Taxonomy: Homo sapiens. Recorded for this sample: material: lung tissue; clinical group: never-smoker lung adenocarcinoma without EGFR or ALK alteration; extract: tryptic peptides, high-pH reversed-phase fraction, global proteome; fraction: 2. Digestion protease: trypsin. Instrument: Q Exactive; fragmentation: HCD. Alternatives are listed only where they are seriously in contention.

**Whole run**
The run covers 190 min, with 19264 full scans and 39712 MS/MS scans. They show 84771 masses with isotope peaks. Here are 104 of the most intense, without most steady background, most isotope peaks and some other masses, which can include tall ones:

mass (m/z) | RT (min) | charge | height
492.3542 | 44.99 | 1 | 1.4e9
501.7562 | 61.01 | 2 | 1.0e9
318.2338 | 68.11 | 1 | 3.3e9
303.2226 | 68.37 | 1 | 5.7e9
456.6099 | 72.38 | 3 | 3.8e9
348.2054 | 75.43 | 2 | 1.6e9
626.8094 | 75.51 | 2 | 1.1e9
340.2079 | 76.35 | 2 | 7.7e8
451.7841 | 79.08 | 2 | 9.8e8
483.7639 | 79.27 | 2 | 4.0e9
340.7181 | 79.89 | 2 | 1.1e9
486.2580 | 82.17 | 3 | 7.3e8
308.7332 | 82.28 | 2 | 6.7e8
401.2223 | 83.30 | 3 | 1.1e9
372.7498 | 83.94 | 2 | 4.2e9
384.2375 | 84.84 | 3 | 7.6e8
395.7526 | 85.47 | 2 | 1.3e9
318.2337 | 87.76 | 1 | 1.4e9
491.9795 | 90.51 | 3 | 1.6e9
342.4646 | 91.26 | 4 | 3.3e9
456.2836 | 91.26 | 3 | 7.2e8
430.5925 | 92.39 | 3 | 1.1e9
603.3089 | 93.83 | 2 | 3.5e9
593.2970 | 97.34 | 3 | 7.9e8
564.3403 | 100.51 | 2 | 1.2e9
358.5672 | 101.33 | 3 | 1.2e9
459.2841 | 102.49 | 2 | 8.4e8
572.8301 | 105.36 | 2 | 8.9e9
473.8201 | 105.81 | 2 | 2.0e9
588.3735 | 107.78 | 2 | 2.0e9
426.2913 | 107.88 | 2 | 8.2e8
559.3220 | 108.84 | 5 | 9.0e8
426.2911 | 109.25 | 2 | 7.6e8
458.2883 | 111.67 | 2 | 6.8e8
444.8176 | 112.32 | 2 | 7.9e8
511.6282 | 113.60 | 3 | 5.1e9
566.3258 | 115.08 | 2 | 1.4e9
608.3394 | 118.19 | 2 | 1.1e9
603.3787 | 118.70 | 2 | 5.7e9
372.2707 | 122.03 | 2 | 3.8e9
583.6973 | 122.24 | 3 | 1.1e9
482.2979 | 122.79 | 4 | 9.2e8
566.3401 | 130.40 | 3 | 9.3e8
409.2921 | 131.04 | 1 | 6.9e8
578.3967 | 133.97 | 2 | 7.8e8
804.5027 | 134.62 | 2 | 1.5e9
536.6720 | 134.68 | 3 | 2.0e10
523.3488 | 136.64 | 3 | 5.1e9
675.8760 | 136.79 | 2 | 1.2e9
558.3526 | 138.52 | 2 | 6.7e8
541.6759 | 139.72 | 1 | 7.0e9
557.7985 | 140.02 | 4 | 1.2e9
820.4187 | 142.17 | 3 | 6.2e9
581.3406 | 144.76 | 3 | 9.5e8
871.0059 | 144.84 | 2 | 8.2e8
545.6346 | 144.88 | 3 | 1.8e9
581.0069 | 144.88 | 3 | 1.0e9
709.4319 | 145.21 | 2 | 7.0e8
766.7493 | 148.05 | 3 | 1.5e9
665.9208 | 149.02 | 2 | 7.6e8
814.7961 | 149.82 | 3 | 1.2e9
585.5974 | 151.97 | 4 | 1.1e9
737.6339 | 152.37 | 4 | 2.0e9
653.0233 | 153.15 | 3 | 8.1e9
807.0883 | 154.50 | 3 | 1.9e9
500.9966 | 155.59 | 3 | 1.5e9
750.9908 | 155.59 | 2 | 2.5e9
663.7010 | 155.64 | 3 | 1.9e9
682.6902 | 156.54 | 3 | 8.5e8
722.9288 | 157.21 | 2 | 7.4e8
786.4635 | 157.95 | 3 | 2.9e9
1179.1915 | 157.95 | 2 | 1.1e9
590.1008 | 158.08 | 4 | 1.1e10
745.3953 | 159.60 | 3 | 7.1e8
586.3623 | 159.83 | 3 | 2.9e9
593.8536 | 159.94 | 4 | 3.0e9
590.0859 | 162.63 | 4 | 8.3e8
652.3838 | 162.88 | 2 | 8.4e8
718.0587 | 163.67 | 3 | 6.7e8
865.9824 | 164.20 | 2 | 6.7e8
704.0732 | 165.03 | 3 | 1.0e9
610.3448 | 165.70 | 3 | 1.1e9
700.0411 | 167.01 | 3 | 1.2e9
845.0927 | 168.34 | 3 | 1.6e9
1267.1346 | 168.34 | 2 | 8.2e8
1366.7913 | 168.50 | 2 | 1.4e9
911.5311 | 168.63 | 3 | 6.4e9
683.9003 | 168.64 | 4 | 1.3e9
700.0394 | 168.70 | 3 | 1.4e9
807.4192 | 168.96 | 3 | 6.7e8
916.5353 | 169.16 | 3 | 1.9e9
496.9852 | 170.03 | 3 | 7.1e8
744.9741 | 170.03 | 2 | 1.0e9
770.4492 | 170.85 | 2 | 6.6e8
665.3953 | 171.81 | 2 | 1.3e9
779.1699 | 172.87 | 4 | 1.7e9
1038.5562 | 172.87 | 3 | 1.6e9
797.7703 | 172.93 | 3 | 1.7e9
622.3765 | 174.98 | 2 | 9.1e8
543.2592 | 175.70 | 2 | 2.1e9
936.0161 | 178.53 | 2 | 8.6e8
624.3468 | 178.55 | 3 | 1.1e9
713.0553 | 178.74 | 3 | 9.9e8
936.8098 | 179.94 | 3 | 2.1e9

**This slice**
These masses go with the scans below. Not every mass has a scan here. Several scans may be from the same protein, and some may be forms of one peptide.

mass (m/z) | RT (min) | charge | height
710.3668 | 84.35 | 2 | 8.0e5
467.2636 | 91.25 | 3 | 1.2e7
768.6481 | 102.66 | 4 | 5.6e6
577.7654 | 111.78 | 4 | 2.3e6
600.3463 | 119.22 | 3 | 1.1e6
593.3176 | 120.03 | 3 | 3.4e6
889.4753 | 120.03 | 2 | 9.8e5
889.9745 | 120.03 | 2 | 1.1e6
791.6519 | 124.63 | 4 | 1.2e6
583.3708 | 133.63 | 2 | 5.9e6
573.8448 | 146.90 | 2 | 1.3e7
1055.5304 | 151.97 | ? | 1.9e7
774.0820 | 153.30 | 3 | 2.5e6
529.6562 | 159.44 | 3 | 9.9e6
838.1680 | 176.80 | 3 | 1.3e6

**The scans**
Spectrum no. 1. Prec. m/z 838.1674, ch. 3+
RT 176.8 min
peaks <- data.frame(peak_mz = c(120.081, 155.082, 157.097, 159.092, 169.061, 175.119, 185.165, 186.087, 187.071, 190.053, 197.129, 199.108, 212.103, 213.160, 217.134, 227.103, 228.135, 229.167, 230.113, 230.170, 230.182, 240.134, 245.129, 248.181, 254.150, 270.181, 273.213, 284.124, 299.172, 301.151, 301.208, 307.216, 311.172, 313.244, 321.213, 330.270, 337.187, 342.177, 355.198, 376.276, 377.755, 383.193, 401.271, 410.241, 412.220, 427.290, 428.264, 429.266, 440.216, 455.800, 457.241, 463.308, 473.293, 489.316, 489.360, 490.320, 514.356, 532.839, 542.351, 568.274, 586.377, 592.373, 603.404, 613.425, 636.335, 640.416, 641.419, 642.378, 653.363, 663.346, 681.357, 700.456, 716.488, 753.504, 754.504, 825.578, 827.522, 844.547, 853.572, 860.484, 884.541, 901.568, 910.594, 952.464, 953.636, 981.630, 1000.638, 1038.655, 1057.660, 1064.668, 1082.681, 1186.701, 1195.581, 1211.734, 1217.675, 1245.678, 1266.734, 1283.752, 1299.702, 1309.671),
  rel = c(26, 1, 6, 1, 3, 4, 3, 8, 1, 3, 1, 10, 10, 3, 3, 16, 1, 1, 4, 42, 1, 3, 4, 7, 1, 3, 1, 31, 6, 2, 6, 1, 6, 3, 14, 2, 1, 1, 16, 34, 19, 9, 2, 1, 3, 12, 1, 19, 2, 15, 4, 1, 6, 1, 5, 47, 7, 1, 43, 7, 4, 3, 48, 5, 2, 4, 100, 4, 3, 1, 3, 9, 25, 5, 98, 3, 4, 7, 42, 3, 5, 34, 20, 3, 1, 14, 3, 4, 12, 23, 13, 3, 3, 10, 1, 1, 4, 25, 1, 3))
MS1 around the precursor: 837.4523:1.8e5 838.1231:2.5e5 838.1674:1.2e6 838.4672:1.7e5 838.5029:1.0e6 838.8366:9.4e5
Candidates:
* [TMT6plex]-AQLVLVGATFPEGVGQLLNK[TMT6plex] | confident
Peak assignments: 120.081 [immonium F], 157.097 [internal-VG], 169.061 [internal-EG-H2O], 185.165 [internal-LV-CO], 186.087 [internal-GQ], 187.071 [internal-EG], 199.108 [internal-PE-CO], 212.103 [internal-GAT-H2O], 213.160 [internal-LV], 217.134 [internal-FP-CO], 227.103 [internal-PE], 228.135 [internal-LN], 230.113 [internal-GAT], 230.170 [tag ion], 245.129 [internal-FP], 270.181 [internal-LVG], 273.213 [a1], 284.124 [internal-PEG], 299.172 [internal-GQL], 301.208 [b1], 342.177 [internal-GVGQ], 376.276 [y1], 383.193 [internal-PEGV], 401.271 [a2], 429.266 [b2], 440.216 [internal-PEGVG], 473.293 [y2-NH3], 490.320 [y2], 514.356 [a3], 542.351 [b3], 568.274 [internal-PEGVGQ], 586.377 [y3-NH3], 603.404 [y3], 613.425 [a4], 641.419 [b4], 642.378 [y10++], 716.488 [y4], 754.504 [b5], 825.578 [a6], 827.522 [y5-NH3], 844.547 [y5], 853.572 [b6], 884.541 [y6-NH3], 901.568 [y6], 910.594 [b7], 953.636 [a8], 981.630 [b8], 1000.638 [y7], 1057.660 [y8], 1064.668 [b9-H2O], 1082.681 [b9], 1186.701 [y9], 1211.734 [b10-H2O], 1266.734 [y10-NH3], 1283.752 [y10]

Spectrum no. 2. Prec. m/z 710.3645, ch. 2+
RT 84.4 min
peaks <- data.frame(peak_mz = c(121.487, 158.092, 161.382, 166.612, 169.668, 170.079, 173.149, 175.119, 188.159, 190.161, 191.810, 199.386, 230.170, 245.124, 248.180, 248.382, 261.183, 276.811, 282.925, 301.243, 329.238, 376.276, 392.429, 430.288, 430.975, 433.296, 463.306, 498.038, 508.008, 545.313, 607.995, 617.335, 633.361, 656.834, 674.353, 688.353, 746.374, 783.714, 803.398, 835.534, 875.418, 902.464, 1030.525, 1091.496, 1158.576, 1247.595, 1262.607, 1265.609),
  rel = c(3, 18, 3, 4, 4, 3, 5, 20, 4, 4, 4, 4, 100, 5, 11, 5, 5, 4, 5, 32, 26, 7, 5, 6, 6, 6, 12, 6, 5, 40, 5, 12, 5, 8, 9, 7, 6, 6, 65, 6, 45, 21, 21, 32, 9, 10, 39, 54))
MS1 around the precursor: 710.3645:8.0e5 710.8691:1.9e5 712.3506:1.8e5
Candidates:
* [TMT6plex]-VTDEEVQQSR | confident
Peak assignments: 158.092 [y1-NH3], 175.119 [y1], 230.170 [tag ion], 245.124 [y2-NH3], 301.243 [a1], 329.238 [b1], 430.288 [b2], 545.313 [b3], 617.335 [y5], 674.353 [b4], 746.374 [y6], 803.398 [b5], 875.418 [y7], 902.464 [b6], 1030.525 [b7], 1091.496 [y9], 1158.576 [b8]

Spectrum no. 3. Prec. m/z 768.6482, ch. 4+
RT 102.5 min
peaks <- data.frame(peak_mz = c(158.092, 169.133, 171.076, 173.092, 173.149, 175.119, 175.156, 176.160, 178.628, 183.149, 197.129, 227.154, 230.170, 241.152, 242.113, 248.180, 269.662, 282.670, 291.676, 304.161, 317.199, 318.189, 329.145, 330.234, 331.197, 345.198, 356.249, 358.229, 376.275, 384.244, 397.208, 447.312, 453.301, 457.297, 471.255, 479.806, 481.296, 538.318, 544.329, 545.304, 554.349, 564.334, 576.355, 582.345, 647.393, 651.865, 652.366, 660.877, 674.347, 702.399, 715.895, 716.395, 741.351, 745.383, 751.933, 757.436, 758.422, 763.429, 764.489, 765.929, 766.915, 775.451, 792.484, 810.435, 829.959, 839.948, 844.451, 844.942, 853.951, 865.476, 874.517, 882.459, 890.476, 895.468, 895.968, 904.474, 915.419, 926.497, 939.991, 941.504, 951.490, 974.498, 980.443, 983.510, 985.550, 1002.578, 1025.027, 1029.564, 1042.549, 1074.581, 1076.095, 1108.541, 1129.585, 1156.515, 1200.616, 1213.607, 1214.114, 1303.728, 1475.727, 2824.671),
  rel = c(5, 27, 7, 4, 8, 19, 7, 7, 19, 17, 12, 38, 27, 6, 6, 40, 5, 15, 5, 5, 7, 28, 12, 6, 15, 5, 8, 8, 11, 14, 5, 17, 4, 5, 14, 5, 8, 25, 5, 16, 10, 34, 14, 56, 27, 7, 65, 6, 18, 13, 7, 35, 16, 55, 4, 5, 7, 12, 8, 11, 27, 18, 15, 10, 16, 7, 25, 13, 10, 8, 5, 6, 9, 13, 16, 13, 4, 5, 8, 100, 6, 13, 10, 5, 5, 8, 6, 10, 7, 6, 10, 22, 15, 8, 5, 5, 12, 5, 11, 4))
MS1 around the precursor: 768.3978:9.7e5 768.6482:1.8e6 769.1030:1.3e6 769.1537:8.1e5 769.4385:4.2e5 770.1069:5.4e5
Candidates:
* [TMT6plex]-M[Oxidation]APTPIPTRSPSDSSTASTPVAEQIER | fairly confident
Peak assignments: 158.092 [y1-NH3], 175.119 [y1], 230.170 [tag ion], 304.161 [y2], 329.145 [internal-AEQ], 384.244 [b2-CH4SO], 397.208 [internal-PVAE], 471.255 [y8++], 481.296 [b3-CH4SO], 582.345 [b4-CH4SO], 674.347 [y5], 745.383 [y6], 792.484 [b6-CH4SO], 844.451 [y7], 941.504 [y8], 1042.549 [y9], 1108.541 [y21++], 1129.585 [y10], 1200.616 [y11], 1213.607 [y23++], 1214.114 [y23++ M+1], 1475.727 [y14]

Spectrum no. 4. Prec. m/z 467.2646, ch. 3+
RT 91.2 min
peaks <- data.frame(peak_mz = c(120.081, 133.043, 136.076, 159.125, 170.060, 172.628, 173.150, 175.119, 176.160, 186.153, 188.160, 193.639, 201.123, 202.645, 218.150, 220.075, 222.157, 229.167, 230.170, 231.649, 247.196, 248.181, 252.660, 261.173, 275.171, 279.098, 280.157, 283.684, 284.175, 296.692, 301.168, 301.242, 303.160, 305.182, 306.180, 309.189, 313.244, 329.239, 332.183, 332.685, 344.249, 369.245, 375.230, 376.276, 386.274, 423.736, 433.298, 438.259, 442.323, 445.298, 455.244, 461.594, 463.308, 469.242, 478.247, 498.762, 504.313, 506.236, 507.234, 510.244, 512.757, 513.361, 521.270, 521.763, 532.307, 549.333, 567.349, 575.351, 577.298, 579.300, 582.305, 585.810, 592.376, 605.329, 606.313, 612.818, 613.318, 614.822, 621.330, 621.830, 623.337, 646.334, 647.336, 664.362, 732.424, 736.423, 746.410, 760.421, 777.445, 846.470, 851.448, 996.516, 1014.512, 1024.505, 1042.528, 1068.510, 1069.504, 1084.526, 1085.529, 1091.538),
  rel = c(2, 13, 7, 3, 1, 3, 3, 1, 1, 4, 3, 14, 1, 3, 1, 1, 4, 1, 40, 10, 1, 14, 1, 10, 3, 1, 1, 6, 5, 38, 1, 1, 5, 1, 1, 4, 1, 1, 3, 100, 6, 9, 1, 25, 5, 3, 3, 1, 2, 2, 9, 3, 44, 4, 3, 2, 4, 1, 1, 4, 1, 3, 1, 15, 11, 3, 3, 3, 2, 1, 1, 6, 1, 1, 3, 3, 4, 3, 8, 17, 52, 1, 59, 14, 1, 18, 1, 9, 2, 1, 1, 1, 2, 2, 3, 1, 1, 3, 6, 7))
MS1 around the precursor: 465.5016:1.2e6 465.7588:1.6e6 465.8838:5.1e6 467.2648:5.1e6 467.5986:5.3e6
Candidates:
* [TMT6plex]-RYDIC[Carbamidomethyl]SK[TMT6plex] | confident
Peak assignments: 133.043 [immonium C(cam)], 136.076 [immonium Y], 193.639 [b1++], 230.170 [tag ion], 275.171 [b2++], 279.098 [internal-YD], 332.685 [b3++], 376.276 [y1], 386.274 [b1], 445.298 [y2-H2O], 463.308 [y2], 469.242 [b5++], 512.757 [b6++], 532.307 [b2-NH3], 549.333 [b2], 605.329 [y3-H2O], 606.313 [y3-NH3], 623.337 [y3], 647.336 [b3-NH3], 664.362 [b3], 736.423 [y4], 760.421 [b4-NH3], 777.445 [b4], 851.448 [y5], 996.516 [a6], 1014.512 [y6], 1024.505 [b6]

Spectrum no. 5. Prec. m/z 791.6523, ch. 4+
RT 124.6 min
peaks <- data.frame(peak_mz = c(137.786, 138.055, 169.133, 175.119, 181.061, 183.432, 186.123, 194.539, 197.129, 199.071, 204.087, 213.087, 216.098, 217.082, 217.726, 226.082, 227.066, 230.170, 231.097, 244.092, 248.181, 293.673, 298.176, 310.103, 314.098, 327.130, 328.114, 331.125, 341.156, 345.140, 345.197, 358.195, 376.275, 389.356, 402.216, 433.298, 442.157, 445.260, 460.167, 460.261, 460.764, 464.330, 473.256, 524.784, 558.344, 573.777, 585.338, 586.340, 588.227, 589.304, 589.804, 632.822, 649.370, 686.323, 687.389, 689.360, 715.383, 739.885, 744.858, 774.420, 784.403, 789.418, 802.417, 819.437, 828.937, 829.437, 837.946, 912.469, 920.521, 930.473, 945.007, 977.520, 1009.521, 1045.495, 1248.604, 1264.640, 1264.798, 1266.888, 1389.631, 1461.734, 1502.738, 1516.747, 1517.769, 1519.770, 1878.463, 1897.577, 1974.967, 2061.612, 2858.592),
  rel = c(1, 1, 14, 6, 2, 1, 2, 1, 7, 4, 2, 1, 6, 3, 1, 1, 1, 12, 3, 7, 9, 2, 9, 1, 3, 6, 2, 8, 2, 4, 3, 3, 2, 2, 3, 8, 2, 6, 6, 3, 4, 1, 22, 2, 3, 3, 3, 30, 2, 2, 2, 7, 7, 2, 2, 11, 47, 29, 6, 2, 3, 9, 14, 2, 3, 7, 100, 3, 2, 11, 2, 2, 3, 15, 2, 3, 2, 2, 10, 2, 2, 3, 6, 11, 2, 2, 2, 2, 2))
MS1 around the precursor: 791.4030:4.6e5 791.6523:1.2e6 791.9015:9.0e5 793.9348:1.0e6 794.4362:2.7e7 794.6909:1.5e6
Candidates:
* [TMT6plex]-DGALESQDTENVPVTLSEENRSEGK[TMT6plex] picked at isotope +1 | confident
Peak assignments: 169.133 [internal-VP-CO], 197.129 [internal-VP], 199.071 [internal-ES-H2O], 213.087 [internal-TE-H2O], 216.098 [internal-SQ], 217.082 [internal-ES], 230.170 [tag ion], 231.097 [internal-TE], 244.092 [internal-QD], 298.176 [internal-PVT], 327.130 [internal-ESQ-H2O], 331.125 [internal-SQD], 345.140 [internal-ESQ], 345.197 [b1], 376.275 [y1], 402.216 [b2], 433.298 [y2], 445.260 [a3], 460.167 [internal-ESQD], 460.261 [y6++], 460.764 [y6++ M+1], 473.256 [b3], 524.784 [y7++], 558.344 [a4], 586.340 [b4], 589.304 [y8++], 589.804 [y8++ M+1], 632.822 [y9++], 649.370 [y4], 687.389 [a5], 689.360 [y10++], 715.383 [b5], 739.885 [y11++], 774.420 [a6], 784.403 [b6-H2O], 789.418 [y12++], 802.417 [b6], 828.937 [y13-H2O++], 829.437 [y13-NH3++], 837.946 [y13++], 912.469 [b7-H2O], 930.473 [b7], 1045.495 [b8], 1248.604 [b21-H2O++], 1264.640 [y9], 1389.631 [b11], 1461.734 [y11-NH3]

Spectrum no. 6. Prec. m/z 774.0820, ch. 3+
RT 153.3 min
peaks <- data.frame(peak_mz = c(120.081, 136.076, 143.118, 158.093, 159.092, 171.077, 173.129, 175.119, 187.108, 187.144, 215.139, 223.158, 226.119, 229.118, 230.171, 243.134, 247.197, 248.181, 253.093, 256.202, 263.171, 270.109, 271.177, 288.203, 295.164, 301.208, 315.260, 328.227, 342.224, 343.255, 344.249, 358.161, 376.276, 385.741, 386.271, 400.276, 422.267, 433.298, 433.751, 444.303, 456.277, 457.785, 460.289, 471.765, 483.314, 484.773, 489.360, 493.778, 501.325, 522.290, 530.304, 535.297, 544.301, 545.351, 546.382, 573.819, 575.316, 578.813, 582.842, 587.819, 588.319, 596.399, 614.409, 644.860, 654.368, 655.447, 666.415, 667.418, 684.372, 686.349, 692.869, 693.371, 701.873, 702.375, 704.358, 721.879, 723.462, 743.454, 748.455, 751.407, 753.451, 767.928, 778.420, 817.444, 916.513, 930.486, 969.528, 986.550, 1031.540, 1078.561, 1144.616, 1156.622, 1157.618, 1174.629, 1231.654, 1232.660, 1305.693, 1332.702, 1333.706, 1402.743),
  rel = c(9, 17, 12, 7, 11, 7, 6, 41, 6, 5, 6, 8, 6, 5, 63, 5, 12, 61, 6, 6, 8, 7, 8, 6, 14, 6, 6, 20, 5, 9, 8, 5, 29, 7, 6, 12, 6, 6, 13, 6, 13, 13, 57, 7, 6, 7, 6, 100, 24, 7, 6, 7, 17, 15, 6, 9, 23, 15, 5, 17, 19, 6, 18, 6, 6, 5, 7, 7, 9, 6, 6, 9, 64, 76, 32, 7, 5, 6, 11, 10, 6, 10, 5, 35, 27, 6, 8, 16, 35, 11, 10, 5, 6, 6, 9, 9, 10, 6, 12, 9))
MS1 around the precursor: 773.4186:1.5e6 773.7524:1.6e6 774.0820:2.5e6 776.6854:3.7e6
Candidates:
* [TMT6plex]-RSPISTDTSLDVLEDATLR picked at isotope +2 | fairly confident
Peak assignments: 158.093 [y1-NH3], 175.119 [y1], 187.144 [internal-TL-CO], 215.139 [internal-TL], 229.118 [internal-LD], 230.171 [tag ion], 243.134 [internal-LE], 271.177 [y2-NH3], 288.203 [y2], 342.224 [b4++], 358.161 [internal-LED], 385.741 [b5++], 386.271 [b1], 456.277 [b2-NH3], 460.289 [y4], 484.773 [b7-H2O++], 493.778 [b7++], 535.297 [b8-H2O++], 544.301 [b8++], 575.316 [y5], 578.813 [b9-H2O++], 587.819 [b9++], 588.319 [b9++ M+1], 666.415 [b4-NH3], 667.418 [b4-NH3 M+1], 686.349 [y6-H2O], 692.869 [b11-H2O++], 693.371 [b11-H2O++ M+1], 701.873 [b11++], 702.375 [b11++ M+1], 704.358 [y6], 751.407 [b12++], 753.451 [b5-NH3], 817.444 [y7], 916.513 [y8], 969.528 [b7-NH3], 986.550 [b7], 1031.540 [y9], 1144.616 [y10], 1156.622 [b9-H2O], 1157.618 [b9-H2O M+1], 1174.629 [b9], 1231.654 [y11], 1232.660 [y11 M+1], 1332.702 [y12], 1333.706 [y12 M+1], 1402.743 [b11]

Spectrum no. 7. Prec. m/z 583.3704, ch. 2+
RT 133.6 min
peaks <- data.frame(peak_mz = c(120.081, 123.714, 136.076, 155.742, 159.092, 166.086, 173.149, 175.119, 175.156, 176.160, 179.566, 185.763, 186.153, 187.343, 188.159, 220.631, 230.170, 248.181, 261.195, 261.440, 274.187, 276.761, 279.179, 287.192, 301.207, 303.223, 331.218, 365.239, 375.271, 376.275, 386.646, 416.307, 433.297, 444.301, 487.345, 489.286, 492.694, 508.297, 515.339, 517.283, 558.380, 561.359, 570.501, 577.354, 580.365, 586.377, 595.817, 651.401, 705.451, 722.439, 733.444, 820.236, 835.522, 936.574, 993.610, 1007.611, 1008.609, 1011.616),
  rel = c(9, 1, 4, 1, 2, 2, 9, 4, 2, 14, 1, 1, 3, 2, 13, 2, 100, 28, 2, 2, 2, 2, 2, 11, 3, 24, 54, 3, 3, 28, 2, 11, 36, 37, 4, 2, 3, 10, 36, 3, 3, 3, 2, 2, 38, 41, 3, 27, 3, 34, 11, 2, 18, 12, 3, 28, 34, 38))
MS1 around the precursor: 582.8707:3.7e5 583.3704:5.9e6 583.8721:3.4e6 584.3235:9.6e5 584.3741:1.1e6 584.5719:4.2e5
Candidates:
* [TMT6plex]-TLAAFGK[TMT6plex] | confident
Peak assignments: 120.081 [immonium F], 230.170 [tag ion], 303.223 [a1], 331.218 [b1], 376.275 [y1], 416.307 [a2], 433.297 [y2], 444.301 [b2], 487.345 [a3], 515.339 [b3], 558.380 [a4], 580.365 [y3], 586.377 [b4], 651.401 [y4], 705.451 [a5], 722.439 [y5], 733.444 [b5], 835.522 [y6]

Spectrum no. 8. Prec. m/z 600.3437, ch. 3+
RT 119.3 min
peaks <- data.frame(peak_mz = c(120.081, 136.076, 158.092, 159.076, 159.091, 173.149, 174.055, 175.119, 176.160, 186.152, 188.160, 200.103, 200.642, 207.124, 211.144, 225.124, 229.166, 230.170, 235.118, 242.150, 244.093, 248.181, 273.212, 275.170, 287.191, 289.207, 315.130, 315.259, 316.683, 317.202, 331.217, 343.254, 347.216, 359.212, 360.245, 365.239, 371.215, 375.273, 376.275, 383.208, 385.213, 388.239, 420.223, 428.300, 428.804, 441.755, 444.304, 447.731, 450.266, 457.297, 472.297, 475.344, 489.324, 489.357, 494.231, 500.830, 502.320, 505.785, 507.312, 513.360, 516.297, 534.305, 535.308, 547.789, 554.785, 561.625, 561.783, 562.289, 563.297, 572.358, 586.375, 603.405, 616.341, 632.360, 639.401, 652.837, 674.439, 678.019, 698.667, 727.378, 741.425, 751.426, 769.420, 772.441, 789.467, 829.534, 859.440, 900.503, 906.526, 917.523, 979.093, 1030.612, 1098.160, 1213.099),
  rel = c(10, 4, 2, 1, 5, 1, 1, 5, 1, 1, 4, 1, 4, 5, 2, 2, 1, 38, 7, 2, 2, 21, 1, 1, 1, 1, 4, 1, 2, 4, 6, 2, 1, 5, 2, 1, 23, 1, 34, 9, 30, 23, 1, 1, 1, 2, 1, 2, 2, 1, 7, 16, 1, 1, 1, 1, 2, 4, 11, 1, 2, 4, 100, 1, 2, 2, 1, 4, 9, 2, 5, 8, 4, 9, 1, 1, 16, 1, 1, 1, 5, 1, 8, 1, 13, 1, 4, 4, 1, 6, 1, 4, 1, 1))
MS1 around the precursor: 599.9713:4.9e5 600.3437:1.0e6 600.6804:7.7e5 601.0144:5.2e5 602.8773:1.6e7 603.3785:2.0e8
Candidates:
* [TMT6plex]-SAFPHLQDAQVK[TMT6plex] | confident
Peak assignments: 120.081 [immonium F], 200.103 [internal-AQ], 207.124 [internal-PH-CO], 230.170 [tag ion], 235.118 [internal-PH], 242.150 [internal-LQ], 244.093 [internal-QD], 289.207 [a1], 315.130 [internal-QDA], 317.202 [b1], 360.245 [a2], 376.275 [y1], 385.213 [b5++], 388.239 [b2], 441.755 [b6++], 450.266 [y6-H2O++], 475.344 [y2], 505.785 [b7++], 507.312 [a3], 535.308 [b3], 554.785 [b8-NH3++], 563.297 [b8++], 586.375 [y3-NH3], 603.405 [y3], 632.360 [b4], 674.439 [y4], 741.425 [a5], 769.420 [b5], 772.441 [y5-NH3], 789.467 [y5], 900.503 [y6-NH3], 917.523 [y6], 1030.612 [y7]

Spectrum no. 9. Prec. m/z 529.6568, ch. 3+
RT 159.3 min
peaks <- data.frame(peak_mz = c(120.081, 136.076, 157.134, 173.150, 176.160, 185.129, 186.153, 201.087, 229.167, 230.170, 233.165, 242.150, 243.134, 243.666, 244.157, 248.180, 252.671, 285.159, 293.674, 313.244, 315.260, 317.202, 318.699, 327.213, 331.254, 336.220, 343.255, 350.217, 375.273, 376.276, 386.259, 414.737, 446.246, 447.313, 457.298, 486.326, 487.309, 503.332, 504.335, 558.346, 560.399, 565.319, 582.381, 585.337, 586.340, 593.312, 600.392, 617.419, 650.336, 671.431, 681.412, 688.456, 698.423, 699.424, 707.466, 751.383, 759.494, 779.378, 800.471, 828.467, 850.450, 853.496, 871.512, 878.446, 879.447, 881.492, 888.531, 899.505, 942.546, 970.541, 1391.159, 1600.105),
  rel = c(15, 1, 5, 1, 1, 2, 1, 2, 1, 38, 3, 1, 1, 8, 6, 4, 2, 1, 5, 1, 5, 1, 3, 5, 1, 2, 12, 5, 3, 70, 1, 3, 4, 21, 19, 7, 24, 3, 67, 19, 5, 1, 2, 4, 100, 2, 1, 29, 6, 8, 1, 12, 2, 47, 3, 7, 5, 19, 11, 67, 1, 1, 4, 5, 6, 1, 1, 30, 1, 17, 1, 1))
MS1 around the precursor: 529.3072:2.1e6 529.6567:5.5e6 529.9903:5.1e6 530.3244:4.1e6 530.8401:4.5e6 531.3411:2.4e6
Candidates:
* [TMT6plex]-INELEAALQK[TMT6plex] | confident
Peak assignments: 157.134 [internal-AL-CO], 185.129 [internal-AL], 201.087 [internal-EA], 230.170 [tag ion], 242.150 [internal-LQ], 243.134 [internal-EL], 244.157 [y2-NH3++], 252.671 [y2++], 315.260 [a1], 336.220 [y4-NH3++], 343.255 [b1], 376.276 [y1], 457.298 [b2], 486.326 [y2-H2O], 487.309 [y2-NH3], 504.335 [y2], 558.346 [a3], 586.340 [b3], 600.392 [y3-NH3], 617.419 [y3], 671.431 [y4-NH3], 681.412 [b4-H2O], 688.456 [y4], 699.424 [b4], 759.494 [y5], 800.471 [a5], 828.467 [b5], 871.512 [y6-NH3], 881.492 [b6-H2O], 888.531 [y6], 899.505 [b6], 942.546 [a7], 970.541 [b7]
Likely also present: [TMT6plex]-SEFGEVFLAK[TMT6plex], charge 3, m/z 528.97; its peaks: 446.246 [b2], 447.313 [y2], 560.399 [y3], 593.312 [b3], 650.336 [b4], 707.466 [y4], 779.378 [b5], 878.446 [b6]

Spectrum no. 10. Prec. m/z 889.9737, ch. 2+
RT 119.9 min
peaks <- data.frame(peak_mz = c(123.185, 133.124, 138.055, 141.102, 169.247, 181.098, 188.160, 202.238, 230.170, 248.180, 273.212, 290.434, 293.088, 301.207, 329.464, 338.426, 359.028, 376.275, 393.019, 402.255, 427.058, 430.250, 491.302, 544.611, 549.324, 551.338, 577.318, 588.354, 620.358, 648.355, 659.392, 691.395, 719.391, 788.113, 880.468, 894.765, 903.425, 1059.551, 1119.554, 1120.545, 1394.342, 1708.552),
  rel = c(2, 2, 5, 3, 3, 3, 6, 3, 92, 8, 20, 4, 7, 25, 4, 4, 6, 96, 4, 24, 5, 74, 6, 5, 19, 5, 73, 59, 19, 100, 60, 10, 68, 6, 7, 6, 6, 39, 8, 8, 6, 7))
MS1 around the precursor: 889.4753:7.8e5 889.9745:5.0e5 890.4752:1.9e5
Candidates:
* [TMT6plex]-AEFAAPSTDAPDK[TMT6plex] picked at isotope +1 | confident
Peak assignments: 230.170 [tag ion], 273.212 [a1], 301.207 [b1], 376.275 [y1], 402.255 [a2], 430.250 [b2], 491.302 [y2], 549.324 [a3], 577.318 [b3], 588.354 [y3], 620.358 [a4], 648.355 [b4], 659.392 [y4], 691.395 [a5], 719.391 [b5], 880.468 [p-H2O++], 1059.551 [y8], 1119.554 [b9]

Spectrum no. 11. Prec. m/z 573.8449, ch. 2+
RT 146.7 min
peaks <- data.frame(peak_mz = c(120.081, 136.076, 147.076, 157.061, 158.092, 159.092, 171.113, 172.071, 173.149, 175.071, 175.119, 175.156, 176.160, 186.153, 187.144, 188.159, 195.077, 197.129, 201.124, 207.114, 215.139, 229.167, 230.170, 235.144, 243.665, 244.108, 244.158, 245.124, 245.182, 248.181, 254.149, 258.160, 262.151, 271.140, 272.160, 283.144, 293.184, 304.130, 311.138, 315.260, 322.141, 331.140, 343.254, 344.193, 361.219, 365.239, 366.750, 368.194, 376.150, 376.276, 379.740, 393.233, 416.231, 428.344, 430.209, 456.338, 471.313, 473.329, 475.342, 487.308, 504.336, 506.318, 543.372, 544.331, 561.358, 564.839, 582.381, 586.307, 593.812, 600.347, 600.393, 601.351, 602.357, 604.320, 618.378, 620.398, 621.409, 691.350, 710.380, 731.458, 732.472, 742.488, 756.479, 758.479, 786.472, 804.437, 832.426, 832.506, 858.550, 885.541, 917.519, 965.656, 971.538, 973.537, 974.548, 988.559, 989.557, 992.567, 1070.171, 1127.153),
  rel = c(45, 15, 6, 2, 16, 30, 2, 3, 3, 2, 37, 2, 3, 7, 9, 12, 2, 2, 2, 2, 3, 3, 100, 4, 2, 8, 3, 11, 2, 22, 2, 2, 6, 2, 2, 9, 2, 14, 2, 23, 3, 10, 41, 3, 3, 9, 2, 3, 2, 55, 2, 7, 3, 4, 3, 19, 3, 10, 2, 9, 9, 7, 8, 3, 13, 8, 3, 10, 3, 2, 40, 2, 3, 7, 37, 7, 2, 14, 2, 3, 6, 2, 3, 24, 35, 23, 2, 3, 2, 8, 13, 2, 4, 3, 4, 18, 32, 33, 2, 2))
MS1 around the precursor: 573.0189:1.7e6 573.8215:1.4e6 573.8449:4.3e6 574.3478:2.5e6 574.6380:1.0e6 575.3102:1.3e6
Candidates:
* [TMT6plex]-LISGWVSR | confident
Peak assignments: 158.092 [y1-NH3], 159.092 [immonium W], 175.119 [y1], 230.170 [tag ion], 245.124 [y2-NH3], 262.151 [y2], 315.260 [a1], 331.140 [internal-SGW], 343.254 [b1], 344.193 [y3-NH3], 361.219 [y3], 428.344 [a2], 430.209 [internal-SGWV], 456.338 [b2], 543.372 [b3], 564.839 [p-H2O++], 582.381 [b4-H2O], 586.307 [y5-H2O], 600.393 [b4], 604.320 [y5], 691.350 [y6], 758.479 [a5], 786.472 [b5], 804.437 [y7], 885.541 [b6]

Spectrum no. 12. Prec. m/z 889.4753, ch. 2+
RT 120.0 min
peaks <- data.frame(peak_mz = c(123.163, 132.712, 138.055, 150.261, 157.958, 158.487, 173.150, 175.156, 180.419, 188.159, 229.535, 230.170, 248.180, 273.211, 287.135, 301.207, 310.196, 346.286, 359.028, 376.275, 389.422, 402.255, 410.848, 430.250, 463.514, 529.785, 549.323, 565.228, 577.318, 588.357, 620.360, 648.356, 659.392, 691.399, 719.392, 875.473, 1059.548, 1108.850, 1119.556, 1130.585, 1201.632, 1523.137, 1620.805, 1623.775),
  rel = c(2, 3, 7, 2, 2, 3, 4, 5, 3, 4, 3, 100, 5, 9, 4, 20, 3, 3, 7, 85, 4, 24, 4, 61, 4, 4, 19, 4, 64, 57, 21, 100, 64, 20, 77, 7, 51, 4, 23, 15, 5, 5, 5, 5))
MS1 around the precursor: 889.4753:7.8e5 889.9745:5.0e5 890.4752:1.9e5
Candidates:
* [TMT6plex]-AEFAAPSTDAPDK[TMT6plex] | confident
Peak assignments: 230.170 [tag ion], 273.211 [a1], 301.207 [b1], 376.275 [y1], 402.255 [a2], 430.250 [b2], 549.323 [a3], 577.318 [b3], 588.357 [y3], 620.360 [a4], 648.356 [b4], 659.392 [y4], 691.399 [a5], 719.392 [b5], 875.473 [y6], 1059.548 [y8], 1119.556 [b9], 1130.585 [y9], 1201.632 [y10]

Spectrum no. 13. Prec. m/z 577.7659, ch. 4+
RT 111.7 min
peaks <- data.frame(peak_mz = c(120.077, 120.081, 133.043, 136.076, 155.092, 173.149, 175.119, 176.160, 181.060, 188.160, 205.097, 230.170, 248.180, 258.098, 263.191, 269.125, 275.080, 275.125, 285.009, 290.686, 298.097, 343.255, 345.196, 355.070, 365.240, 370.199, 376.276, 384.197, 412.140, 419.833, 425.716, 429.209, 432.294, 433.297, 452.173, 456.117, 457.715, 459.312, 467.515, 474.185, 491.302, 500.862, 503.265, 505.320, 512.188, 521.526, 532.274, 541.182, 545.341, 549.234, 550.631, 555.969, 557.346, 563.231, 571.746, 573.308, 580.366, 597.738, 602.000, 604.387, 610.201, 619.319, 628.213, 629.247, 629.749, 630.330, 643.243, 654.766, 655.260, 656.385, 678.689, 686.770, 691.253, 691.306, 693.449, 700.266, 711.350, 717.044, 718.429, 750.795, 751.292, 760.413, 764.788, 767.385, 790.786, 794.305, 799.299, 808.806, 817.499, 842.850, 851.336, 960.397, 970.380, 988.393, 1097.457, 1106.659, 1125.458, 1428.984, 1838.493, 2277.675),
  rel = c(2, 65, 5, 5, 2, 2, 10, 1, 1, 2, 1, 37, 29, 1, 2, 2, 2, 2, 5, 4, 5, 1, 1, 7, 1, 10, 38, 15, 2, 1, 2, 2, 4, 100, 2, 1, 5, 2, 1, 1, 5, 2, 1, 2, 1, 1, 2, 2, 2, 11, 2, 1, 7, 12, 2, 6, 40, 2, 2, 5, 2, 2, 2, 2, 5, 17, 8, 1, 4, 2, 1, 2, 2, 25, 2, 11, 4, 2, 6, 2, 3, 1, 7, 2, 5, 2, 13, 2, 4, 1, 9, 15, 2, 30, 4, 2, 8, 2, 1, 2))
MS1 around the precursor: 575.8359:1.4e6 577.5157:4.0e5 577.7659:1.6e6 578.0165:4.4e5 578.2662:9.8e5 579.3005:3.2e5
Candidates:
* [Acetyl]-TERFDC[Carbamidomethyl]HHC[Carbamidomethyl]NESLFGK[TMT6plex] | confident
Peak assignments: 120.081 [immonium F], 133.043 [immonium C(cam)], 205.097 [internal-FG], 230.170 [tag ion], 275.080 [internal-C[Carbamidomethyl]N], 275.125 [internal-HH], 290.686 [y3++], 298.097 [internal-C[Carbamidomethyl]H], 376.276 [y1], 412.140 [internal-HC[Carbamidomethyl]N], 429.209 [b3], 433.297 [y2], 541.182 [internal-HC[Carbamidomethyl]NE], 563.231 [b8++], 580.366 [y3], 643.243 [b9++], 691.306 [b5], 693.449 [y4], 700.266 [b10++], 764.788 [b11++], 799.299 [b12-H2O++], 851.336 [b6], 960.397 [a7], 970.380 [b7-H2O], 988.393 [b7], 1097.457 [a8], 1125.458 [b8]

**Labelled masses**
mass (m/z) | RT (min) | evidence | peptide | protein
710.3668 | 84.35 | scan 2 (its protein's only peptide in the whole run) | [TMT6plex]-VTDEEVQQSR | CD6 (rests on one peptide)
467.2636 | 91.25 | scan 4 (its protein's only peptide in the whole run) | [TMT6plex]-RYDIC[Carbamidomethyl]SK[TMT6plex] | DTX3L (rests on one peptide)
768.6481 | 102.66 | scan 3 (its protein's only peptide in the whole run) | [TMT6plex]-M[Oxidation]APTPIPTRSPSDSSTASTPVAEQIER | DBN1 (rests on one peptide)
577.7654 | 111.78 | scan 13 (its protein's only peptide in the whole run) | [Acetyl]-TERFDC[Carbamidomethyl]HHC[Carbamidomethyl]NESLFGK[TMT6plex] | FHL2 (rests on one peptide)
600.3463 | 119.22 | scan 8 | [TMT6plex]-SAFPHLQDAQVK[TMT6plex] | XPO1
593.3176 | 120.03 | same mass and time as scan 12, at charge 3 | [TMT6plex]-AEFAAPSTDAPDK[TMT6plex] | EXOSC8
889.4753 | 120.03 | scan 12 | [TMT6plex]-AEFAAPSTDAPDK[TMT6plex] | EXOSC8
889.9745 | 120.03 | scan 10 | [TMT6plex]-AEFAAPSTDAPDK[TMT6plex] picked at isotope +1 | EXOSC8
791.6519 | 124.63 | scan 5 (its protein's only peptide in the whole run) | [TMT6plex]-DGALESQDTENVPVTLSEENRSEGK[TMT6plex] picked at isotope +1 | ABCC4 (rests on one peptide)
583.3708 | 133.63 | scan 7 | [TMT6plex]-TLAAFGK[TMT6plex] | NUP205
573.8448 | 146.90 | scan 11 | [TMT6plex]-LISGWVSR | XPO1
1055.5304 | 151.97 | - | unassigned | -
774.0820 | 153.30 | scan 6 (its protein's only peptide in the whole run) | [TMT6plex]-RSPISTDTSLDVLEDATLR picked at isotope +2 | SCN7A (rests on one peptide)
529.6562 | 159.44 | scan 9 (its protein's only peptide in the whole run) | [TMT6plex]-INELEAALQK[TMT6plex] | HOOK1 (rests on one peptide)
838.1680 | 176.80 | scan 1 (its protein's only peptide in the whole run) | [TMT6plex]-AQLVLVGATFPEGVGQLLNK[TMT6plex] | DDX28 (rests on one peptide)

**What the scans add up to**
- Scans 8 and 11: 2 peptides of Exportin-1 (XPO1, O14980). These scans cover residues 758-765 and 984-995 of its 1071 residues.